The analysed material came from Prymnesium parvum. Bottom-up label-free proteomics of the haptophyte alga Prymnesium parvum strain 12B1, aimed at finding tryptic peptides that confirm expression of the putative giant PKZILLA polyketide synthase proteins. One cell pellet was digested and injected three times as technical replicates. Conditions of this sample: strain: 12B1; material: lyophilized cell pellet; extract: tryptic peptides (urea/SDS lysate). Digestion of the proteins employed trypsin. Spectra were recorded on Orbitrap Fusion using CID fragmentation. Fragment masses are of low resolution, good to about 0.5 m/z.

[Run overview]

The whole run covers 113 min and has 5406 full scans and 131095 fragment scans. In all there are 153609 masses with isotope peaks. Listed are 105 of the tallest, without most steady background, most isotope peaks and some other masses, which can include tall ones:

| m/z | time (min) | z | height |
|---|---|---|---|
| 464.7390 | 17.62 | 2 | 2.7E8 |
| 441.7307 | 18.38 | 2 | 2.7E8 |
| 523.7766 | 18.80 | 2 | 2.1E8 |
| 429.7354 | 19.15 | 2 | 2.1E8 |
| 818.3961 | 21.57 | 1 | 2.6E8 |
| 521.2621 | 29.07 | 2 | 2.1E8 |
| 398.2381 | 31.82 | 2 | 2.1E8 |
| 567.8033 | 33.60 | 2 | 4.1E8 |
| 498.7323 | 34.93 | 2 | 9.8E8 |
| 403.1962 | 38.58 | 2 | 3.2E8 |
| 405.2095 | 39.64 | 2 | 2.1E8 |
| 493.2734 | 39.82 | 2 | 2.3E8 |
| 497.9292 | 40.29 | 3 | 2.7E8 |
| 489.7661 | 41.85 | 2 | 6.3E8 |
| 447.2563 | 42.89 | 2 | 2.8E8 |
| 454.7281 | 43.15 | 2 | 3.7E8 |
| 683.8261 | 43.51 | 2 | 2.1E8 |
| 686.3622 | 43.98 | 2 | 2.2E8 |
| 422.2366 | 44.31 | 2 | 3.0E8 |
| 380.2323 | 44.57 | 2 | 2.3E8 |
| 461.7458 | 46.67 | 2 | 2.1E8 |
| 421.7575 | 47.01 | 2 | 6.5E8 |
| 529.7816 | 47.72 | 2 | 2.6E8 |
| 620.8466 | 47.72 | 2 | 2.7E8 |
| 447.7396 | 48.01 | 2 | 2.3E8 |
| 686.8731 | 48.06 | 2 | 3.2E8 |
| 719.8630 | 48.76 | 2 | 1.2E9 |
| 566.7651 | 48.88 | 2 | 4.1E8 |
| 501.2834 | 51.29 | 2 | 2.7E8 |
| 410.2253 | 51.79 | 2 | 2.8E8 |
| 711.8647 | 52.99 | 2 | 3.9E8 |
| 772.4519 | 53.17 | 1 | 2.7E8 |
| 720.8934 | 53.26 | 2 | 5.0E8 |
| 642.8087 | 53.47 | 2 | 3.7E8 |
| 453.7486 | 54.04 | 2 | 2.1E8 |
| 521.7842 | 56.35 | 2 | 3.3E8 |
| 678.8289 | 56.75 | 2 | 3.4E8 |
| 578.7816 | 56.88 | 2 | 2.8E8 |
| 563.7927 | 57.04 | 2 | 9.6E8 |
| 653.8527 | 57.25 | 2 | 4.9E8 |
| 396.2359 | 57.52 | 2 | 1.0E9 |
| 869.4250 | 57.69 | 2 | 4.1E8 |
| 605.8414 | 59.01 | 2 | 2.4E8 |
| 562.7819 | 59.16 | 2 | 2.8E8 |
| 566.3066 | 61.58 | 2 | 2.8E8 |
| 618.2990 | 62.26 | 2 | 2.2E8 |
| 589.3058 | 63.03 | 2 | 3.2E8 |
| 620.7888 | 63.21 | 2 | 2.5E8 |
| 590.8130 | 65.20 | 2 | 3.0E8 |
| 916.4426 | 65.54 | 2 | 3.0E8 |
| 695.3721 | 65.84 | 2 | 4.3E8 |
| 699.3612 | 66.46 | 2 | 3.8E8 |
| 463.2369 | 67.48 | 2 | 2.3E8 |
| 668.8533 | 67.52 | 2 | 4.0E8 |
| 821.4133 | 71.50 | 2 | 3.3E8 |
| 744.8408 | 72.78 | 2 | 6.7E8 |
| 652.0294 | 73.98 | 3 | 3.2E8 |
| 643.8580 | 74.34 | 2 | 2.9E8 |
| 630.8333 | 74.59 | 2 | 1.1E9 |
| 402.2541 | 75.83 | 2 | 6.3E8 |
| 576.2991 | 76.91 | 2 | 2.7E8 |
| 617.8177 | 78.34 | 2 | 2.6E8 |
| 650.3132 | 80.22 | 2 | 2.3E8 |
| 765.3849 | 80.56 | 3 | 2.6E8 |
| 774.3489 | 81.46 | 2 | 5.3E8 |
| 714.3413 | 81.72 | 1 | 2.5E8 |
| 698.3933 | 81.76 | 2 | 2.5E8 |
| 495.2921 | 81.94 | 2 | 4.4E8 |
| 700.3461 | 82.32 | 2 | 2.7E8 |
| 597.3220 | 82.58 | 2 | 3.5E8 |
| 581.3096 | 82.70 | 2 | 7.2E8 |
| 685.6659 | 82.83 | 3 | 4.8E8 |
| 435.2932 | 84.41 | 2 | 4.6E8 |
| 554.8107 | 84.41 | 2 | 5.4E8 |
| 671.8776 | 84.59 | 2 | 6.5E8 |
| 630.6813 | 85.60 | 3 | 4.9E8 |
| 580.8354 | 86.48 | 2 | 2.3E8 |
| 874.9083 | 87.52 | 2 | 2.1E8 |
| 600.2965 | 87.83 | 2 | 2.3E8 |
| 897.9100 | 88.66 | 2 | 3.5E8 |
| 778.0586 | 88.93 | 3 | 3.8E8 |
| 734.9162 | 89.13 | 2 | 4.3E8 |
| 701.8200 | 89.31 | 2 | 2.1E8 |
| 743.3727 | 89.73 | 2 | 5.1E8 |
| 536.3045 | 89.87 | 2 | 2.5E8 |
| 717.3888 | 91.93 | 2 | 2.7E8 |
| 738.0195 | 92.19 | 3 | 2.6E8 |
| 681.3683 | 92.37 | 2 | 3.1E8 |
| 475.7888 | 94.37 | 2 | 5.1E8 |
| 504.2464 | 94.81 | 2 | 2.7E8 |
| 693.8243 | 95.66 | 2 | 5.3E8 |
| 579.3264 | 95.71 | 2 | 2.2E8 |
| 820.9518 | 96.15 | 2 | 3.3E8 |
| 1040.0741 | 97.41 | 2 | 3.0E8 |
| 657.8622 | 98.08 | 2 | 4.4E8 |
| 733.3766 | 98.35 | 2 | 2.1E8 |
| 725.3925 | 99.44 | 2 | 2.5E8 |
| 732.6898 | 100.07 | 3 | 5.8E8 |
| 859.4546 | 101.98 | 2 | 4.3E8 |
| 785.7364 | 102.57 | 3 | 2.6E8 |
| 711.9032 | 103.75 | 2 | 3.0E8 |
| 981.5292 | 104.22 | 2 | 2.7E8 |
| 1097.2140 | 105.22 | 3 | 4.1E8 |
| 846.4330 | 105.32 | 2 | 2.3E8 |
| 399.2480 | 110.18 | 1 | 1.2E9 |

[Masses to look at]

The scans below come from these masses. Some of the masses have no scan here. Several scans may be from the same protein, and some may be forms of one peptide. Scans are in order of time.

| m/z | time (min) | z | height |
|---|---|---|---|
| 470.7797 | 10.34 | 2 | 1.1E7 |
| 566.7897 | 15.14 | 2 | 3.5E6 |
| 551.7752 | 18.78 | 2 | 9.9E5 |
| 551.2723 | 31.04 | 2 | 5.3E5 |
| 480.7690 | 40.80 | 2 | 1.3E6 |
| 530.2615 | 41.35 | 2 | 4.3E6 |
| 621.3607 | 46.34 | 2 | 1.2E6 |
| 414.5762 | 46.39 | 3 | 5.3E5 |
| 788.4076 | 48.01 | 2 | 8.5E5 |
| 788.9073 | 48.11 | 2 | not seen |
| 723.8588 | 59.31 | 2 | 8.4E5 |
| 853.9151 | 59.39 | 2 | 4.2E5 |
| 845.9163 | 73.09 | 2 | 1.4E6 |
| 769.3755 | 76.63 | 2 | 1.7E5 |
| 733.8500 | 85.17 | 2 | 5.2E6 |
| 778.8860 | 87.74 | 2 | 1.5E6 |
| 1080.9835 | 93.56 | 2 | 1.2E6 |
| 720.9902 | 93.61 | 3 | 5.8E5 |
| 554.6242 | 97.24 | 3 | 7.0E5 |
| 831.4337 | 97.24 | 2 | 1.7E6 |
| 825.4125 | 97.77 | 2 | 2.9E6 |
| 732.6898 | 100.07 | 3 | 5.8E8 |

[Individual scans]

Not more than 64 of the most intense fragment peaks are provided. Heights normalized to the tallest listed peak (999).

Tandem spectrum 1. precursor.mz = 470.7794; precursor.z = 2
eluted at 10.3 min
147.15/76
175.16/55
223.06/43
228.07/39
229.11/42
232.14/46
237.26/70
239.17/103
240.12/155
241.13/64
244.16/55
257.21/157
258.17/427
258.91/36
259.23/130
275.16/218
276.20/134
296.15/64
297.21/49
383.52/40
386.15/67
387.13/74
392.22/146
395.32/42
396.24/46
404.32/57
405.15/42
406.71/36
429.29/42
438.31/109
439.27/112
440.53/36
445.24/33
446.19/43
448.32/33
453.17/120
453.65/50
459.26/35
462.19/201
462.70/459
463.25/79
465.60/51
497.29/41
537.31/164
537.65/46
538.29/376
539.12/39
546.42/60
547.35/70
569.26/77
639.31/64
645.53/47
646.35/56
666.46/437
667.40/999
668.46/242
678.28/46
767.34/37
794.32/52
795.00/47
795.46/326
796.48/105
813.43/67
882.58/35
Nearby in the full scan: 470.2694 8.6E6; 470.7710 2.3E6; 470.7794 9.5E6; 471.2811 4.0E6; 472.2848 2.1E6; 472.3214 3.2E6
Ions assigned: none made
Top hit: unknown

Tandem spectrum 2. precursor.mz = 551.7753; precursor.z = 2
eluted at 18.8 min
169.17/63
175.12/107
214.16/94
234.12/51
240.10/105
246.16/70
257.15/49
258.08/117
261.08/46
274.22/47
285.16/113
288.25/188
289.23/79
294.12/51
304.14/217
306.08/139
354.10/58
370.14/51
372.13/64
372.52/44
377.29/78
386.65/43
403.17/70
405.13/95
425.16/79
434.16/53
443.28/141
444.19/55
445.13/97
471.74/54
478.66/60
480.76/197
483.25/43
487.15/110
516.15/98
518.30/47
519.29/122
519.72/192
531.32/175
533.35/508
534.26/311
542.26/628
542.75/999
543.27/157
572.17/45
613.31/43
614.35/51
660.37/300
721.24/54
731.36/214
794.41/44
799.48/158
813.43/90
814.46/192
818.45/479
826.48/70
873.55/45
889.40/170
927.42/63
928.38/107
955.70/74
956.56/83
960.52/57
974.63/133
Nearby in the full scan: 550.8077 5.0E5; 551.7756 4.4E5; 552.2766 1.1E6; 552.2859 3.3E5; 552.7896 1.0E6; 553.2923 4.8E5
Ions assigned: y1 175.12, b3 214.16, a4 257.15, b4 285.16, y2 304.14, b5-H2O 354.10, b5 372.13, y3 403.17, b6-H2O 425.16, b6 443.28, b6 13C 444.19, y9^2 480.76, y4 531.32, precursor-H2O^2 542.75, b7 572.17, y5 660.37, y6 731.36, b9 799.48, y7 818.45, y8 889.40, b10 928.38, y9 960.52
Top hit: AAAASAEQVER
How sure: confident, 99%
Other contenders: -
Source protein: Uncharacterized protein (AB1Y20_014987, A0AB34JZC1)

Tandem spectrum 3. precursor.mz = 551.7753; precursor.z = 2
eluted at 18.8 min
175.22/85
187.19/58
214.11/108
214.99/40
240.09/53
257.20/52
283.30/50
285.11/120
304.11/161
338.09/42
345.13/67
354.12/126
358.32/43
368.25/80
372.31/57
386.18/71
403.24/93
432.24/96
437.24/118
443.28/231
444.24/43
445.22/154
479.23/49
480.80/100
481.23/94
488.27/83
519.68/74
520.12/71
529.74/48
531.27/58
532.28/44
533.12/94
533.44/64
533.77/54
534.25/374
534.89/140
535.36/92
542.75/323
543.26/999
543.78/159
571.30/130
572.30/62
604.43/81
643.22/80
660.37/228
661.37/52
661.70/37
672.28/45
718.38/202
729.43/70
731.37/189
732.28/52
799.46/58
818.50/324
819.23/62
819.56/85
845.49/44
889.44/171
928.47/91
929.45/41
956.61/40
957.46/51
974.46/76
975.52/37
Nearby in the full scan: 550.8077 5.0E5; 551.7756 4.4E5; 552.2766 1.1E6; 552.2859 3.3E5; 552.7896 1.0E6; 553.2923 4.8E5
The same precursor as scan 2 and at about the same time. Shared peaks include that scan's y2, y3, y4, y5, y6, y7, y8 and y9^2.
Ions assigned: y1 175.22, b3 214.11, a4 257.20, b4 285.11, y2 304.11, b5-H2O 354.12, b5 372.31, y3-NH3 386.18, y3 403.24, b6 443.28, b6 13C 444.24, y8^2 445.22, y9^2 480.80, y4 531.27, precursor-H2O^2 543.26, b7 572.30, y5-NH3 643.22, y5 660.37, y5 13C 661.37, y6 731.37, y6 13C 732.28, b9 799.46, y7 818.50, y8 889.44, b10 928.47, b10 13C 929.45
Top hit: AAAASAEQVER
How sure: confident, 99%
Other contenders: -
Source protein: Uncharacterized protein (AB1Y20_014987, A0AB34JZC1)

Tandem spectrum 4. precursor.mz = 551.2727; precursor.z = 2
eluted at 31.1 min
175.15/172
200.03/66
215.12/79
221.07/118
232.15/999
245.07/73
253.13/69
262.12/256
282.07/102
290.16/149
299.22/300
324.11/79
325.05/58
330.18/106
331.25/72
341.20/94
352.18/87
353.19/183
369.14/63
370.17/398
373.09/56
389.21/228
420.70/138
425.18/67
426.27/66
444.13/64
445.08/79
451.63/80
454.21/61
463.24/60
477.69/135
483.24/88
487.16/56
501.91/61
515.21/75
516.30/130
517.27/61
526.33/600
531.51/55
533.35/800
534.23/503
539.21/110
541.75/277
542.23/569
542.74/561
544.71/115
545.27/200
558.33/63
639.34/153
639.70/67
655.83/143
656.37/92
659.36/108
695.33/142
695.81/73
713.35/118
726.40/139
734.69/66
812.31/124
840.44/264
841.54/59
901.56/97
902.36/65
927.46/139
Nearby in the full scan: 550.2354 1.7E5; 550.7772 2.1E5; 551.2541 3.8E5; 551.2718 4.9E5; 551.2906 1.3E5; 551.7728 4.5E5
Ions assigned: y1 175.15, b2-NH3 245.07, b2 262.12, y2 290.16, y3 389.21, y7^2 420.70, b4 463.24, y8^2 477.69, y4 526.33, precursor-H2O^2 542.23, b5-H2O 558.33, y5 639.34, b6-H2O 695.33, b6 713.35, y6 726.40, b7 812.31, y7 840.44, y7 13C 841.54, b8 927.46
Top hit: FNNSLHVDR
How sure: confident, 99%
Other contenders: -
Source protein: Arginosuccinase (AB1Y20_010245, A0AB34K6M7)

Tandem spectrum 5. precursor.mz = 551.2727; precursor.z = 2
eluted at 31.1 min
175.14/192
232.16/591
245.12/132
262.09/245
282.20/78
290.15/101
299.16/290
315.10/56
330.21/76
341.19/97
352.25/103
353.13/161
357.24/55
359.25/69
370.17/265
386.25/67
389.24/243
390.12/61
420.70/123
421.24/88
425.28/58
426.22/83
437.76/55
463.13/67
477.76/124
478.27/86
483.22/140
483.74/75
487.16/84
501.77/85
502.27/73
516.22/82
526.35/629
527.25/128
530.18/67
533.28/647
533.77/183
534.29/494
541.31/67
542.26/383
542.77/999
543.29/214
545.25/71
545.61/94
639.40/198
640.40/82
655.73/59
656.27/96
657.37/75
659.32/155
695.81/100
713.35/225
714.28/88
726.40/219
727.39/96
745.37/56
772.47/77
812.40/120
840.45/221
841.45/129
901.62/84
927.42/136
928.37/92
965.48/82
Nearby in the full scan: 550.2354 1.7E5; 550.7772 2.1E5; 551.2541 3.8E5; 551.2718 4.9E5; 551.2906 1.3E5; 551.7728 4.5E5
Same precursor as scan 4 and at about the same time. Shared peaks include scan 4's y2, y3, y4, y5, y6, y7, y7^2 and y8^2.
Ions assigned: y1 175.14, b2-NH3 245.12, b2 262.09, y2 290.15, b6^2 357.24, b3-NH3 359.25, y3 389.24, y3 13C 390.12, y7^2 420.70, b4 463.13, y8^2 477.76, y4 526.35, y4 13C 527.25, precursor-H2O^2 542.77, y5 639.40, y5 13C 640.40, b6 713.35, b6 13C 714.28, y6 726.40, y6 13C 727.39, b7 812.40, y7 840.45, y7 13C 841.45, b8 927.42, b8 13C 928.37
Top hit: FNNSLHVDR
How sure: confident, 99%
Other contenders: -
Source protein: Arginosuccinase (AB1Y20_010245, A0AB34K6M7)

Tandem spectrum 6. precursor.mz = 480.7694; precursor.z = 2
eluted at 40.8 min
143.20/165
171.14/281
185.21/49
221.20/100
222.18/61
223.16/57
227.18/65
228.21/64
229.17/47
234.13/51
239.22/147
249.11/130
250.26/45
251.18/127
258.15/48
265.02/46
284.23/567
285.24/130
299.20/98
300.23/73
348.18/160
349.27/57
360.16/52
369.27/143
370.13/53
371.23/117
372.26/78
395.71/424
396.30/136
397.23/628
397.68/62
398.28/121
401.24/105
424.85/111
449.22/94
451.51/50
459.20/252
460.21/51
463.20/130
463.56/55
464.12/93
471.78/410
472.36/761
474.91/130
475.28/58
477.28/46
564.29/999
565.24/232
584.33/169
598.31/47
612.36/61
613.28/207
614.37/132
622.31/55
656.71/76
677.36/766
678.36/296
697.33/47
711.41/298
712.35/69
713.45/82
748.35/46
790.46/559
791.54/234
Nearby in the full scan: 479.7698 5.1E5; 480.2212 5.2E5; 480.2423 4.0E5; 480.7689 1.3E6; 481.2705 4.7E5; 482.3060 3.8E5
Ions assigned: a2 143.20, b2 171.14, y2 234.13, y4^2 239.22, b3 284.23, y3 348.18, a4 369.27, y7^2 395.71, b4 397.23, y4-H2O 459.20, precursor-H2O^2 471.78, y4 477.28, y5 564.29, y5 13C 565.24, b6 613.28, y6 677.36, y6 13C 678.36, y7 790.46, y7 13C 791.54
Top hit: GILISENSK
How sure: confident, 99%
Other contenders: -
Source protein: Sugar phosphate transporter domain-containing protein (AB1Y20_014514, A0AB34ICJ2)

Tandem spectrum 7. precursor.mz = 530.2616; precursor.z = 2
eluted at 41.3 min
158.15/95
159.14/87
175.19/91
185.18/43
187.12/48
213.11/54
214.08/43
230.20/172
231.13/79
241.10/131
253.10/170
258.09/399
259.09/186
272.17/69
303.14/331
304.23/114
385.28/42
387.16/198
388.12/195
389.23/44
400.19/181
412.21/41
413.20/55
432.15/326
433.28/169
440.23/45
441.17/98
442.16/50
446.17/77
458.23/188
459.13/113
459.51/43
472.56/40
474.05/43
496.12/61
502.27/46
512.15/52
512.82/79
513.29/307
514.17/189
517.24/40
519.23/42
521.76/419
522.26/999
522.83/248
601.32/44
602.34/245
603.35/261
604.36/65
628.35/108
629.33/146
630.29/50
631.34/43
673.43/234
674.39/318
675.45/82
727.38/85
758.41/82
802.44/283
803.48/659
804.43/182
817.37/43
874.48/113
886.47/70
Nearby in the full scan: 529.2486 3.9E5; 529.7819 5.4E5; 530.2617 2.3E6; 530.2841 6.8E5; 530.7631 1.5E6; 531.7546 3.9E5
Ions assigned: y1-NH3 158.15, y1 175.19, a2 230.20, b2 258.09, y2 303.14, b3 387.16, y3 432.15, b4-H2O 440.23, b4 458.23, y5 602.34, b6 628.35, y6 673.43, y7 802.44
Top hit: WAEAAVEQR
How sure: confident, 99%
Other contenders: -
Source protein: Arginosuccinase (AB1Y20_010245, A0AB34K6M7)

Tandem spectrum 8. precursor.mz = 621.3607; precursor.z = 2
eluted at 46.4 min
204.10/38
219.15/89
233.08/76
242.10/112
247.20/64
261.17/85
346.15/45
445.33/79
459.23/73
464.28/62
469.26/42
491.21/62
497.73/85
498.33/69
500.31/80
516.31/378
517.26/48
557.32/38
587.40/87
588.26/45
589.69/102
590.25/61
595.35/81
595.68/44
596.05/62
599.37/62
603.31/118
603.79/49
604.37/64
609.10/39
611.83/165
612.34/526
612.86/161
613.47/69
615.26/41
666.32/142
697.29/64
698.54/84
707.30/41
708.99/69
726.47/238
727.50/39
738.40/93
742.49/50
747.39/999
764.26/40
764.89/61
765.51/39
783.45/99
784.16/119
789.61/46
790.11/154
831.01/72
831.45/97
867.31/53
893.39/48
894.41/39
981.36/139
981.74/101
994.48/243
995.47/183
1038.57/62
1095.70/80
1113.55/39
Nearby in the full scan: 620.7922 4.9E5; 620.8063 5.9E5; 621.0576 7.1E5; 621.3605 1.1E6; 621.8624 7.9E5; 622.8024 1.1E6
Ions assigned: y2 204.10, a2 242.10, y3 261.17, y5 459.23, y6-H2O 498.33, b4 500.31, y6 516.31, y6 13C 517.26, b5-H2O 595.35, precursor-H2O^2 612.34, b6 726.47, b6 13C 727.50, y8 742.49, b7 783.45, b10 1038.57, b11 1095.70
Top hit: RLTELIGPTGGK
How sure: confident, 99%
Other contenders: -
Source protein: Arginosuccinase (AB1Y20_010245, A0AB34K6M7)

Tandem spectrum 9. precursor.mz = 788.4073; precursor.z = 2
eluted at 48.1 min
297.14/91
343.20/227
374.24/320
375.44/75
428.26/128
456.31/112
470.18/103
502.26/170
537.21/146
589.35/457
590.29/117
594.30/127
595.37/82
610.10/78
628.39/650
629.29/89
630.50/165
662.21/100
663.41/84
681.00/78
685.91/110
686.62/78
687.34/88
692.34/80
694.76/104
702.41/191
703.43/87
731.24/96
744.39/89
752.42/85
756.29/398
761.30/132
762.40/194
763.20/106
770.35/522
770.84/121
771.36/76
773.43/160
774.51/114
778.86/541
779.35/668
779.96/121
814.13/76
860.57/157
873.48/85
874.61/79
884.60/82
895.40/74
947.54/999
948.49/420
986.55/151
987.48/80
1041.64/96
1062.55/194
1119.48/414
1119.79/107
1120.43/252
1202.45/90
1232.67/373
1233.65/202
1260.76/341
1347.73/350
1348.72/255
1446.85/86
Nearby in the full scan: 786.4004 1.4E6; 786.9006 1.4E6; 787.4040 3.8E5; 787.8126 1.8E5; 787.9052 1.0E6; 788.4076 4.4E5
Ions assigned: b3 343.20, y3 374.24, y3 13C 375.44, a4 or b9-H2O^2 428.26, b4 456.31, y4 502.26, y5 589.35, y5 13C 590.29, b6 628.39, b6 13C 629.29, y6 702.41, y6 13C 703.43, y7 773.43, precursor-H2O^2 779.35, y8 860.57, b9 873.48, y9 947.54, y9 13C 948.49, b10 986.55, b10 13C 987.48, y10 1062.55, y11 1119.48, y12 1232.67, y12 13C 1233.65, y13 1347.73, y13 13C 1348.72, y14 1446.85
Top hit: KVDLGDSSALSQAQR picked at isotope +1
How sure: confident, 99%
Other contenders: -
Source protein: RNA helicase (AB1Y20_010752, A0AB34IPE3)

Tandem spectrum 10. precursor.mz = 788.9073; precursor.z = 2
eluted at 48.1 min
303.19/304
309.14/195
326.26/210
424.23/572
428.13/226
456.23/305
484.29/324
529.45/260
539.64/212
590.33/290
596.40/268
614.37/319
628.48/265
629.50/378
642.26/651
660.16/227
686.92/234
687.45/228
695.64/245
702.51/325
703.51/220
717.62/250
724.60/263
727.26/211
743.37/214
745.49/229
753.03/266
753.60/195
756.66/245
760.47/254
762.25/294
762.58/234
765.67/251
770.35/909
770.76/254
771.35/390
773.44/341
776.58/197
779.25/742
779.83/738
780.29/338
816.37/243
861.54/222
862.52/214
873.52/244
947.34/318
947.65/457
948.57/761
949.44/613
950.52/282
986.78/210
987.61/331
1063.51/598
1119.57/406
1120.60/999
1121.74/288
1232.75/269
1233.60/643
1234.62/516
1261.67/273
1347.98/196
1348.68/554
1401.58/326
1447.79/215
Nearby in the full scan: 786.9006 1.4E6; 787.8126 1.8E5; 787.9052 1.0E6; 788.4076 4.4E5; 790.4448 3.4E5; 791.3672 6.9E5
Ions assigned: y2 303.19, b3-NH3 326.26, b4 456.23, y5 590.33, b6 628.48, y14^2 724.60, precursor-H2O^2 779.25, y8 861.54, b9 873.52, y9 948.57, y10 1063.51, y11 1120.60, y11 13C 1121.74, y12 1233.60, y12 13C 1234.62, y13 1348.68, b14 1401.58, y14 1447.79
Top hit: KVDLGDSSALSQ[+0.9840]AQR picked at isotope +1
How sure: possible, 60%
Other contenders: KVDLGDSSALSQAQ[+0.9840]R picked at isotope +1 (unlikely, 25%)
Source protein: RNA helicase (AB1Y20_010752, A0AB34IPE3)

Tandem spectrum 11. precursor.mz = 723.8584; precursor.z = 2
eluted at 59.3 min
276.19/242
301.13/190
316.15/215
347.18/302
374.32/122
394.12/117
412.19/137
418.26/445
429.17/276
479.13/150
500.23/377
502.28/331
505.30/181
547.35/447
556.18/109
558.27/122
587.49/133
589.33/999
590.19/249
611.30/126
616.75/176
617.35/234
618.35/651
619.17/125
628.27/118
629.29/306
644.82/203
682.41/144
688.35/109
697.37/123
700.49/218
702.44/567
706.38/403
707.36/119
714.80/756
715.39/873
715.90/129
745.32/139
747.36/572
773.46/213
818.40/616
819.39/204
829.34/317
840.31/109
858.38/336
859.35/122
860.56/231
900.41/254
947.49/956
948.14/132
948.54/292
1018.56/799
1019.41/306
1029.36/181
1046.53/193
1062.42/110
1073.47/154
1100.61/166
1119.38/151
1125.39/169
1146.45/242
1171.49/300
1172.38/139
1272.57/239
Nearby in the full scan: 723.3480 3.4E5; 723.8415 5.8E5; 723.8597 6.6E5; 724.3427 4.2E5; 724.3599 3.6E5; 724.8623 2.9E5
Ions assigned: y3 374.32, b5 500.23, y4 502.28, y5 589.33, y5 13C 590.19, y12^2 616.75, y6 702.44, precursor-H2O^2 714.80, b8 745.32, y7 773.46, b9 858.38, b9 13C 859.35, y8 860.56, y9 947.49, y10 1062.42, b11 1073.47, b13 1272.57
Top hit: VDLGDSSALSQAQR
How sure: confident, 99%
Other contenders: -
Source protein: RNA helicase (AB1Y20_010752, A0AB34IPE3)

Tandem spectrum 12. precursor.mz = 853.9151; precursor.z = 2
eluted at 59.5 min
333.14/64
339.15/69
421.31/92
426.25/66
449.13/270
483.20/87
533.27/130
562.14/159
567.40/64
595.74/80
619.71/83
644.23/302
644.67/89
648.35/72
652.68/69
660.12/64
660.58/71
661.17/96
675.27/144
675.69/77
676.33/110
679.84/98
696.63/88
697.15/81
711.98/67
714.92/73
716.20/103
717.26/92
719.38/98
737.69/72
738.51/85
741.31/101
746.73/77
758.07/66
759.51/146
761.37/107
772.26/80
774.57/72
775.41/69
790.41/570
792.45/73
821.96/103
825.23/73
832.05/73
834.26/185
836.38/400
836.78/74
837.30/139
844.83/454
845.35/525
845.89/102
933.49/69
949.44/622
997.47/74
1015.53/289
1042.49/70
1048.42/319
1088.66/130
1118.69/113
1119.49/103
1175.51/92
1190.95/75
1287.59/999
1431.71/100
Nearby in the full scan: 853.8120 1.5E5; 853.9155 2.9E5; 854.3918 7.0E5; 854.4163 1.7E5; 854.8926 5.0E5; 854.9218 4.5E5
Ions assigned: b4-NH3 426.25, y3 449.13, y4 562.14, y5 675.27, y11^2 696.63, y6 774.57, precursor-H2O^2 844.83, b8 933.49, b9-NH3 1015.53
Top hit: QSVQM[+15.9949]NTQVLINC[+57.0215]R
How sure: likely, 75%
Other contenders: GAGGSGFQGGKGAARDGTR (unlikely, 5%)
The fragments do not clearly separate these candidates.
Source protein: Small nuclear ribonucleoprotein Sm D2 (AB1Y20_012174, A0AB34IMQ6), if the peptide is right

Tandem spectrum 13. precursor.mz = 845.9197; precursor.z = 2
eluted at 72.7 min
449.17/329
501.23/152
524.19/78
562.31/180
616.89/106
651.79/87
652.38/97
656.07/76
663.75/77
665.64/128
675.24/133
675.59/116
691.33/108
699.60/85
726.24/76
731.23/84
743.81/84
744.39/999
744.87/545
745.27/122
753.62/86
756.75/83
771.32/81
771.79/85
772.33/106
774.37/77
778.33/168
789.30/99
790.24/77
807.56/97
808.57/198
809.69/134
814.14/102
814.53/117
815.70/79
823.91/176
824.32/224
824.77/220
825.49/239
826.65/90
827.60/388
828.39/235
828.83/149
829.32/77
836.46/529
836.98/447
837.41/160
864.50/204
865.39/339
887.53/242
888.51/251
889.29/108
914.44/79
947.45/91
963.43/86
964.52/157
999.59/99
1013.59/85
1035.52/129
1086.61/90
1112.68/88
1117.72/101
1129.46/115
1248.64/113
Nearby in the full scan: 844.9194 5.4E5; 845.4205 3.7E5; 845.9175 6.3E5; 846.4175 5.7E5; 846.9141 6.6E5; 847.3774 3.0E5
Ions assigned: y3 449.17, y4 562.31, y5 675.24, b7-H2O 771.32, b7-NH3 772.33, y6 774.37, b7 789.30, precursor-H2O^2 836.46, y9 1117.72, b10 1129.46, y10 1248.64
Top hit: QSVQMNTQVLINC[+57.0215]R
How sure: confident, 99%
Other contenders: -
Source protein: Small nuclear ribonucleoprotein Sm D2 (AB1Y20_012174, A0AB34IMQ6)

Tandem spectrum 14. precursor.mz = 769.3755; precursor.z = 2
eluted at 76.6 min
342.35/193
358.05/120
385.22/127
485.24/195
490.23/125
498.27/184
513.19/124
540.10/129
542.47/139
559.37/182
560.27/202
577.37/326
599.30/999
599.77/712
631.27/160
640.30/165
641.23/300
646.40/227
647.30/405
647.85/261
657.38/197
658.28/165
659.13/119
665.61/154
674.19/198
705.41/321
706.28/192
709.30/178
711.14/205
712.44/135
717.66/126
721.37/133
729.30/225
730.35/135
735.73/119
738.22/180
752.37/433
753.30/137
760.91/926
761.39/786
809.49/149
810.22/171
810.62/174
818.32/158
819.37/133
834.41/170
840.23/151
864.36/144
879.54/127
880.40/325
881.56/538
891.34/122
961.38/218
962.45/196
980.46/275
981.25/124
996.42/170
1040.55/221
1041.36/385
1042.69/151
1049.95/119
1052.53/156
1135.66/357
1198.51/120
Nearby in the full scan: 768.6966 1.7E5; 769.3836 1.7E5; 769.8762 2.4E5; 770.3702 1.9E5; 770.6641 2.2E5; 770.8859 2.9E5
Ions assigned: y9^2 490.23, y5 559.37, b7-H2O 640.30, y6 646.40, b8 729.30, b8 13C 730.35, y7 809.49, y8 880.40
Top hit: ADIDGSVAYSAALER
How sure: probable, 90%
Other contenders: -
Source protein: Arginosuccinase (AB1Y20_010245, A0AB34K6M7)

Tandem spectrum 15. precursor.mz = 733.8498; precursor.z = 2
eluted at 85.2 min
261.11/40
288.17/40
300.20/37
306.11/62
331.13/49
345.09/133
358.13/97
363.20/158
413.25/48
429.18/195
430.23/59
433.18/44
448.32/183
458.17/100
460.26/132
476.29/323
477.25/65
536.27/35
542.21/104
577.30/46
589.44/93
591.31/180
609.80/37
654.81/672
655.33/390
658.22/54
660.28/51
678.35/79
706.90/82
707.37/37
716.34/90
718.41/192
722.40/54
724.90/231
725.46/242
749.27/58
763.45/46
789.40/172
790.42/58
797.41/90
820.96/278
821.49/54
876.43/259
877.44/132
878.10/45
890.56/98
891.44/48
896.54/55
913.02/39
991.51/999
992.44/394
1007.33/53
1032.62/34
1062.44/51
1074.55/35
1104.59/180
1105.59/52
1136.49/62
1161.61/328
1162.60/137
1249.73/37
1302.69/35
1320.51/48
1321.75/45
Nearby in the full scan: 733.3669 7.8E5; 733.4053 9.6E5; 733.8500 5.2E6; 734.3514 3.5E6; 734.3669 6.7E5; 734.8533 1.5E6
Ions assigned: b3-H2O 288.17, b3 306.11, y3 331.13, b4-H2O 345.09, b4 363.20, a5 448.32, b5-H2O 458.17, y4 460.26, b5 476.29, b5 13C 477.25, y5 589.44, b6 591.31, y12^2 654.81, b7-H2O 660.28, b7 678.35, y6 718.41, precursor-H2O^2 724.90, b8 749.27, y7 789.40, y7 13C 790.42, y8 876.43, y8 13C 877.44, y9 991.51, y9 13C 992.44, b10 1007.33, y10 1104.59, y10 13C 1105.59, b11 1136.49, y11 1161.61, y11 13C 1162.60, b12 1249.73, b13-H2O 1302.69, b13 1320.51
Top hit: SAFGIDSAEEELAK
How sure: confident, 99%
Other contenders: -
Source protein: Choline transporter-like protein (AB1Y20_005848, A0AB34J0L2)

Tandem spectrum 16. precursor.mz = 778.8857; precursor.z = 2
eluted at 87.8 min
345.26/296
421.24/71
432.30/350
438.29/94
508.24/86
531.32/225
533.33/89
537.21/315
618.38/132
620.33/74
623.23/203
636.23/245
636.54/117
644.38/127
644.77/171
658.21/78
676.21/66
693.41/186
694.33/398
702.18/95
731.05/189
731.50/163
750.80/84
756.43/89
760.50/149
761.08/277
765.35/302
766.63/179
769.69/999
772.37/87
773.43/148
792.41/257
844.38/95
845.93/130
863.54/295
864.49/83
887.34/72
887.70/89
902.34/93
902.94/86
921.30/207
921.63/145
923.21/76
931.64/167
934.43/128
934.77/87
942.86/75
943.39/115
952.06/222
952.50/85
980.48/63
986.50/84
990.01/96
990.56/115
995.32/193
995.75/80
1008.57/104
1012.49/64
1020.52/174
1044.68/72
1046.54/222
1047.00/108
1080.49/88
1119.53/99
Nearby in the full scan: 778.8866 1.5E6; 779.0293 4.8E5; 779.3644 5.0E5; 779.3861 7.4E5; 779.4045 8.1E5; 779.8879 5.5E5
Ions assigned: none made
Top hit: no confident match

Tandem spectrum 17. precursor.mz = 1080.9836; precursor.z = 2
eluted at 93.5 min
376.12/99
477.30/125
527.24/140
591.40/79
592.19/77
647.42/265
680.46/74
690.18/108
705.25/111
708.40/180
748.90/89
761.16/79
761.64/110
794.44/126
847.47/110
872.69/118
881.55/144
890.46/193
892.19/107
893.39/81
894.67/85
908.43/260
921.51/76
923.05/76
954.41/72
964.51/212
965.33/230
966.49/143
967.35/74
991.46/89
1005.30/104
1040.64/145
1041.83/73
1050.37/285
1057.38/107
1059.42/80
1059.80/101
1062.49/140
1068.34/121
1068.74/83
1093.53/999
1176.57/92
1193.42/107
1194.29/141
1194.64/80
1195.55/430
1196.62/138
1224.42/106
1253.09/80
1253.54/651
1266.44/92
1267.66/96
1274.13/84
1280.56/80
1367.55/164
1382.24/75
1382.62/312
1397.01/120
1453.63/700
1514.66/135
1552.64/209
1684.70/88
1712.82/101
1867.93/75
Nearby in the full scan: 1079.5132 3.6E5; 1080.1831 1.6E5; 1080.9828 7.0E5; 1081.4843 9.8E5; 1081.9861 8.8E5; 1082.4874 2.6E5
Ions assigned: y3 376.12, y4 477.30, b5-H2O 591.40, y6 647.42, a6 680.46, b6 708.40, y7 794.44, y8 881.55, b8-H2O 890.46, b8 908.43, b9-H2O 1050.37, b9 1068.34, y10 1093.53, y11 1253.54, b11 1280.56, b12 1367.55, y12 1382.62, y13 1453.63, b13 1514.66, y14 1552.64, b15 1684.70, y15 1712.82
Top hit: AYTLC[+57.0215]VAEC[+57.0215]PDSFGLTNSR
How sure: confident, 99%
Other contenders: -
Source protein: Choline transporter-like protein (AB1Y20_005848, A0AB34J0L2)

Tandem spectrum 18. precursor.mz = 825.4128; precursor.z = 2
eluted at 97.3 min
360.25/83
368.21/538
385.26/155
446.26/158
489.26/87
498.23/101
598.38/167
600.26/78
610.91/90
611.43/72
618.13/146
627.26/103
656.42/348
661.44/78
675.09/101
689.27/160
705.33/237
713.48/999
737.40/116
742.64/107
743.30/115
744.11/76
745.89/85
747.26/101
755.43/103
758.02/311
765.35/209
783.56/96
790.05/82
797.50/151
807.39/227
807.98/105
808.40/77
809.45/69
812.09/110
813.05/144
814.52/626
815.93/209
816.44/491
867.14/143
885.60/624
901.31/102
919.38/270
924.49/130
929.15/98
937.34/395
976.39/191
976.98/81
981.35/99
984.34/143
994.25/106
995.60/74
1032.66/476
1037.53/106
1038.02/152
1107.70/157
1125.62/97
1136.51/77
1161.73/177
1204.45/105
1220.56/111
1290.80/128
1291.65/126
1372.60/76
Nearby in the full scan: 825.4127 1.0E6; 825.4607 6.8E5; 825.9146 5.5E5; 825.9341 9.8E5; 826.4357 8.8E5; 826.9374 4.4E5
Ions assigned: b3 360.25, y4 446.26, b4 489.26, b5-H2O 600.26, b5 618.13, y6 656.42, y7 713.48, a6 737.40, b6-H2O 747.26, b6 765.35, y8-NH3 797.50, y8 814.52, precursor-H2O^2 816.44, y9 885.60, b8-H2O 919.38, b8 937.34, b9-H2O 976.39, y10 1032.66, y11 1161.73, b11 1204.45, y12 1290.80, b13-H2O 1372.60
Top hit: TEEEEFATGPLSVLK
How sure: confident, 99%
Other contenders: -
Source protein: Small nuclear ribonucleoprotein Sm D2 (AB1Y20_012174, A0AB34IMQ6)

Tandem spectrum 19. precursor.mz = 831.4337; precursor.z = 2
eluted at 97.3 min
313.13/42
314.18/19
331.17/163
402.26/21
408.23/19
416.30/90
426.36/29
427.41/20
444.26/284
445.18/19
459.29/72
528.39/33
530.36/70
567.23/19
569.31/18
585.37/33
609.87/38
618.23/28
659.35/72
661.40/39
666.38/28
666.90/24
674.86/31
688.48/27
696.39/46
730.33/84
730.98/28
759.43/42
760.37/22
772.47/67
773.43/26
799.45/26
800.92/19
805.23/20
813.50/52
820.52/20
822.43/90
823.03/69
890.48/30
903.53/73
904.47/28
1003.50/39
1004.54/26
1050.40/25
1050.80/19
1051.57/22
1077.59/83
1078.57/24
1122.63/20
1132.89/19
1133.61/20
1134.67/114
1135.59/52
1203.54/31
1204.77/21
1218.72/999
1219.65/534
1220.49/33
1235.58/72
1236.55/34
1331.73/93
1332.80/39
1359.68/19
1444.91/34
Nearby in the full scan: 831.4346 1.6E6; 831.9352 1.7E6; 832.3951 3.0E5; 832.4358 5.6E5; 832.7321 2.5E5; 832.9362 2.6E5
Ions assigned: b3-H2O 313.13, b3 331.17, y3 402.26, a4 416.30, b4-H2O 426.36, b4 444.26, b4 13C 445.18, y4 459.29, y5 530.36, y11^2 609.87, y6 659.35, y12^2 666.38, y13^2 730.33, b7 759.43, b7 13C 760.37, y7 772.47, y7 13C 773.43, precursor-H2O^2 822.43, b8 890.48, y8 903.53, y8 13C 904.47, b9 1003.50, b9 13C 1004.54, b11 1203.54, y11 1218.72, y11 13C 1219.65, y12 1331.73, y12 13C 1332.80, b13 1359.68
Top hit: TTQIPAFMLEAGVQR
How sure: confident, 99%
Other contenders: -
Source protein: RNA helicase (AB1Y20_010752, A0AB34IPE3)

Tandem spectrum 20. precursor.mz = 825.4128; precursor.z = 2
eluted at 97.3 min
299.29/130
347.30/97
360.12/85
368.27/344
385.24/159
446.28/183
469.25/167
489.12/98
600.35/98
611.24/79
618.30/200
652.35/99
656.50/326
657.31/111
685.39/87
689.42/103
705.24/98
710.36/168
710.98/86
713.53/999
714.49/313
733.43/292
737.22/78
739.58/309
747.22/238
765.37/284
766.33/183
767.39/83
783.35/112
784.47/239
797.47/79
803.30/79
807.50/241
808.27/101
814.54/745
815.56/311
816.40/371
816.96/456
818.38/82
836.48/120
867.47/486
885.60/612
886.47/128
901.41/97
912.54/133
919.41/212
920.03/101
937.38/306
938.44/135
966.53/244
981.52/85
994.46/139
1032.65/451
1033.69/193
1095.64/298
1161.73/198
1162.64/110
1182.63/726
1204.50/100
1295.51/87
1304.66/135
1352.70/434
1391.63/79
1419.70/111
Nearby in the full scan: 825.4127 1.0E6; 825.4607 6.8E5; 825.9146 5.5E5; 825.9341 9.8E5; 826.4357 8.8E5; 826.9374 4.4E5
The same precursor as scan 18 and at about the same time. Shared peaks include that scan's b11, y4, y6, y7, y8, y9, y10 and y11.
Ions assigned: b3 360.12, y4 446.28, b4 489.12, b5-H2O 600.35, b5 618.30, y6 656.50, y6 13C 657.31, y13^2 710.36, y7 713.53, y7 13C 714.49, a6 737.22, b6 765.37, b6 13C 766.33, y8-NH3 797.47, y8 814.54, y8 13C 815.56, precursor-H2O^2 816.40, b7-H2O 818.38, b7 836.48, y9 885.60, y9 13C 886.47, b8-H2O 919.41, b8 937.38, b8 13C 938.44, b9 994.46, y10 1032.65, y10 13C 1033.69, y11 1161.73, y11 13C 1162.64, b11 1204.50, y13 1419.70
Top hit: TEEEEFATGPLSVLK
How sure: confident, 99%
Other contenders: -
Source protein: Small nuclear ribonucleoprotein Sm D2 (AB1Y20_012174, A0AB34IMQ6)

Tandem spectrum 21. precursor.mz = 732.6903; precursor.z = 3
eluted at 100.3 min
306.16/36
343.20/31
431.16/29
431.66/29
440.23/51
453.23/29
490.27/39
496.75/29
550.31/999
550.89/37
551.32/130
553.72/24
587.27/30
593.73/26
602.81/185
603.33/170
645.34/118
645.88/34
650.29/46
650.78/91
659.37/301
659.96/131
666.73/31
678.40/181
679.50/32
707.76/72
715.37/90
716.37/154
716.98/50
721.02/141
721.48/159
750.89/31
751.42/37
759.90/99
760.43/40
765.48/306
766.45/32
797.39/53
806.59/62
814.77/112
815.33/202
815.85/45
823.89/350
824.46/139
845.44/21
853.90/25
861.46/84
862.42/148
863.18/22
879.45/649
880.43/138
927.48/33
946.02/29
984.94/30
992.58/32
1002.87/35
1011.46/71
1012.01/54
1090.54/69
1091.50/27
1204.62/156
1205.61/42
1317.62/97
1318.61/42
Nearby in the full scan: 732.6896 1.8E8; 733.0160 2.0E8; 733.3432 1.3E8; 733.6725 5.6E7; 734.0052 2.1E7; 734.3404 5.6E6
Ions assigned: b10^2 or y11^2 602.81, y12-H2O^2 or y12-NH3^2 650.78, y12^2 659.37, b12^2 716.37, b6 751.42, y7 765.48, y7 13C 766.45, y15^2 815.33, b7-H2O 861.46, b7-NH3 862.42, b7 879.45, b7 13C 880.43, b18^2 1011.46, b10 or y11 1204.62, y12 1317.62, y12 13C 1318.61
Top hit: [+42.0106]-M[+15.9949]C[+57.0215]C[+57.0215]GALQLLVARGDLYAAR
How sure: confident, 99%
Other contenders: -
Source protein: Calmodulin-lysine N-methyltransferase (AB1Y20_020130, A0AB34JX78)

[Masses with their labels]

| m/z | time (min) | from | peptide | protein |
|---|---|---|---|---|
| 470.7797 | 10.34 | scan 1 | unknown | - |
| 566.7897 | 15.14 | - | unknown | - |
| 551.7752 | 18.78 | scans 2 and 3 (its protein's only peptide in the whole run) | AAAASAEQVER | Uncharacterized protein (A0AB34JZC1) (rests on one peptide) |
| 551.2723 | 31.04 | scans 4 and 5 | FNNSLHVDR | Arginosuccinase (A0AB34K6M7) |
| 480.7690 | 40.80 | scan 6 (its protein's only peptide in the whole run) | GILISENSK | Sugar phosphate transporter domain-containing protein (A0AB34ICJ2) (rests on one peptide) |
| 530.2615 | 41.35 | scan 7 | WAEAAVEQR | Arginosuccinase (A0AB34K6M7) |
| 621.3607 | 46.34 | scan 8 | RLTELIGPTGGK | Arginosuccinase (A0AB34K6M7) |
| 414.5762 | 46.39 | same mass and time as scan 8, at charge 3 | RLTELIGPTGGK | Arginosuccinase (A0AB34K6M7) |
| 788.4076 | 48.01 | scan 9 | KVDLGDSSALSQAQR picked at isotope +1 | RNA helicase (A0AB34IPE3) |
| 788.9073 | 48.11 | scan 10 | KVDLGDSSALSQ[+0.9840]AQR picked at isotope +1 (uncertain) | RNA helicase (A0AB34IPE3) |
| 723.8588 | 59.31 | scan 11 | VDLGDSSALSQAQR | RNA helicase (A0AB34IPE3) |
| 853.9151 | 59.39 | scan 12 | QSVQM[+15.9949]NTQVLINC[+57.0215]R (uncertain) | Small nuclear ribonucleoprotein Sm D2 (A0AB34IMQ6), if the peptide is right |
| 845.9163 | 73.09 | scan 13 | QSVQMNTQVLINC[+57.0215]R | Small nuclear ribonucleoprotein Sm D2 (A0AB34IMQ6) |
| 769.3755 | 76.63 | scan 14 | ADIDGSVAYSAALER | Arginosuccinase (A0AB34K6M7) |
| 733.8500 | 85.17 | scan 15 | SAFGIDSAEEELAK | Choline transporter-like protein (A0AB34J0L2) |
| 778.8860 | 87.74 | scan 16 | unknown | - |
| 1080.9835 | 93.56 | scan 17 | AYTLC[+57.0215]VAEC[+57.0215]PDSFGLTNSR | Choline transporter-like protein (A0AB34J0L2) |
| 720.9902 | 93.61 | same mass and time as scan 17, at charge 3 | AYTLC[+57.0215]VAEC[+57.0215]PDSFGLTNSR | Choline transporter-like protein (A0AB34J0L2) |
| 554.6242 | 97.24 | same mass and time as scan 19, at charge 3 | TTQIPAFMLEAGVQR | RNA helicase (A0AB34IPE3) |
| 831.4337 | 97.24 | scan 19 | TTQIPAFMLEAGVQR | RNA helicase (A0AB34IPE3) |
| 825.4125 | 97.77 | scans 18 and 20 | TEEEEFATGPLSVLK | Small nuclear ribonucleoprotein Sm D2 (A0AB34IMQ6) |
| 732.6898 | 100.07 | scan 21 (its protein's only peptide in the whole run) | [+42.0106]-M[+15.9949]C[+57.0215]C[+57.0215]GALQLLVARGDLYAAR | Calmodulin-lysine N-methyltransferase (A0AB34JX78) (rests on one peptide) |

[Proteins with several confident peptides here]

- Scans 4, 5, 7, 8 and 14: 4 peptides of Arginosuccinase (AB1Y20_010245, A0AB34K6M7). These scans cover residues 20-28, 33-47, 91-102 and 454-462 of its 463 residues.
- Scans 9, 10, 11 and 19: 3 peptides of RNA helicase (AB1Y20_010752, A0AB34IPE3). These scans cover residues 8-22 and 78-92 of its 700 residues.
- Scans 13, 18 and 20: 2 peptides of Small nuclear ribonucleoprotein Sm D2 (AB1Y20_012174, A0AB34IMQ6). These scans cover residues 17-45 of its 112 residues. Scan 12 may belong here too.
- Scans 15 and 17: 2 peptides of Choline transporter-like protein (AB1Y20_005848, A0AB34J0L2). These scans cover residues 105-123 and 701-714 of its 734 residues.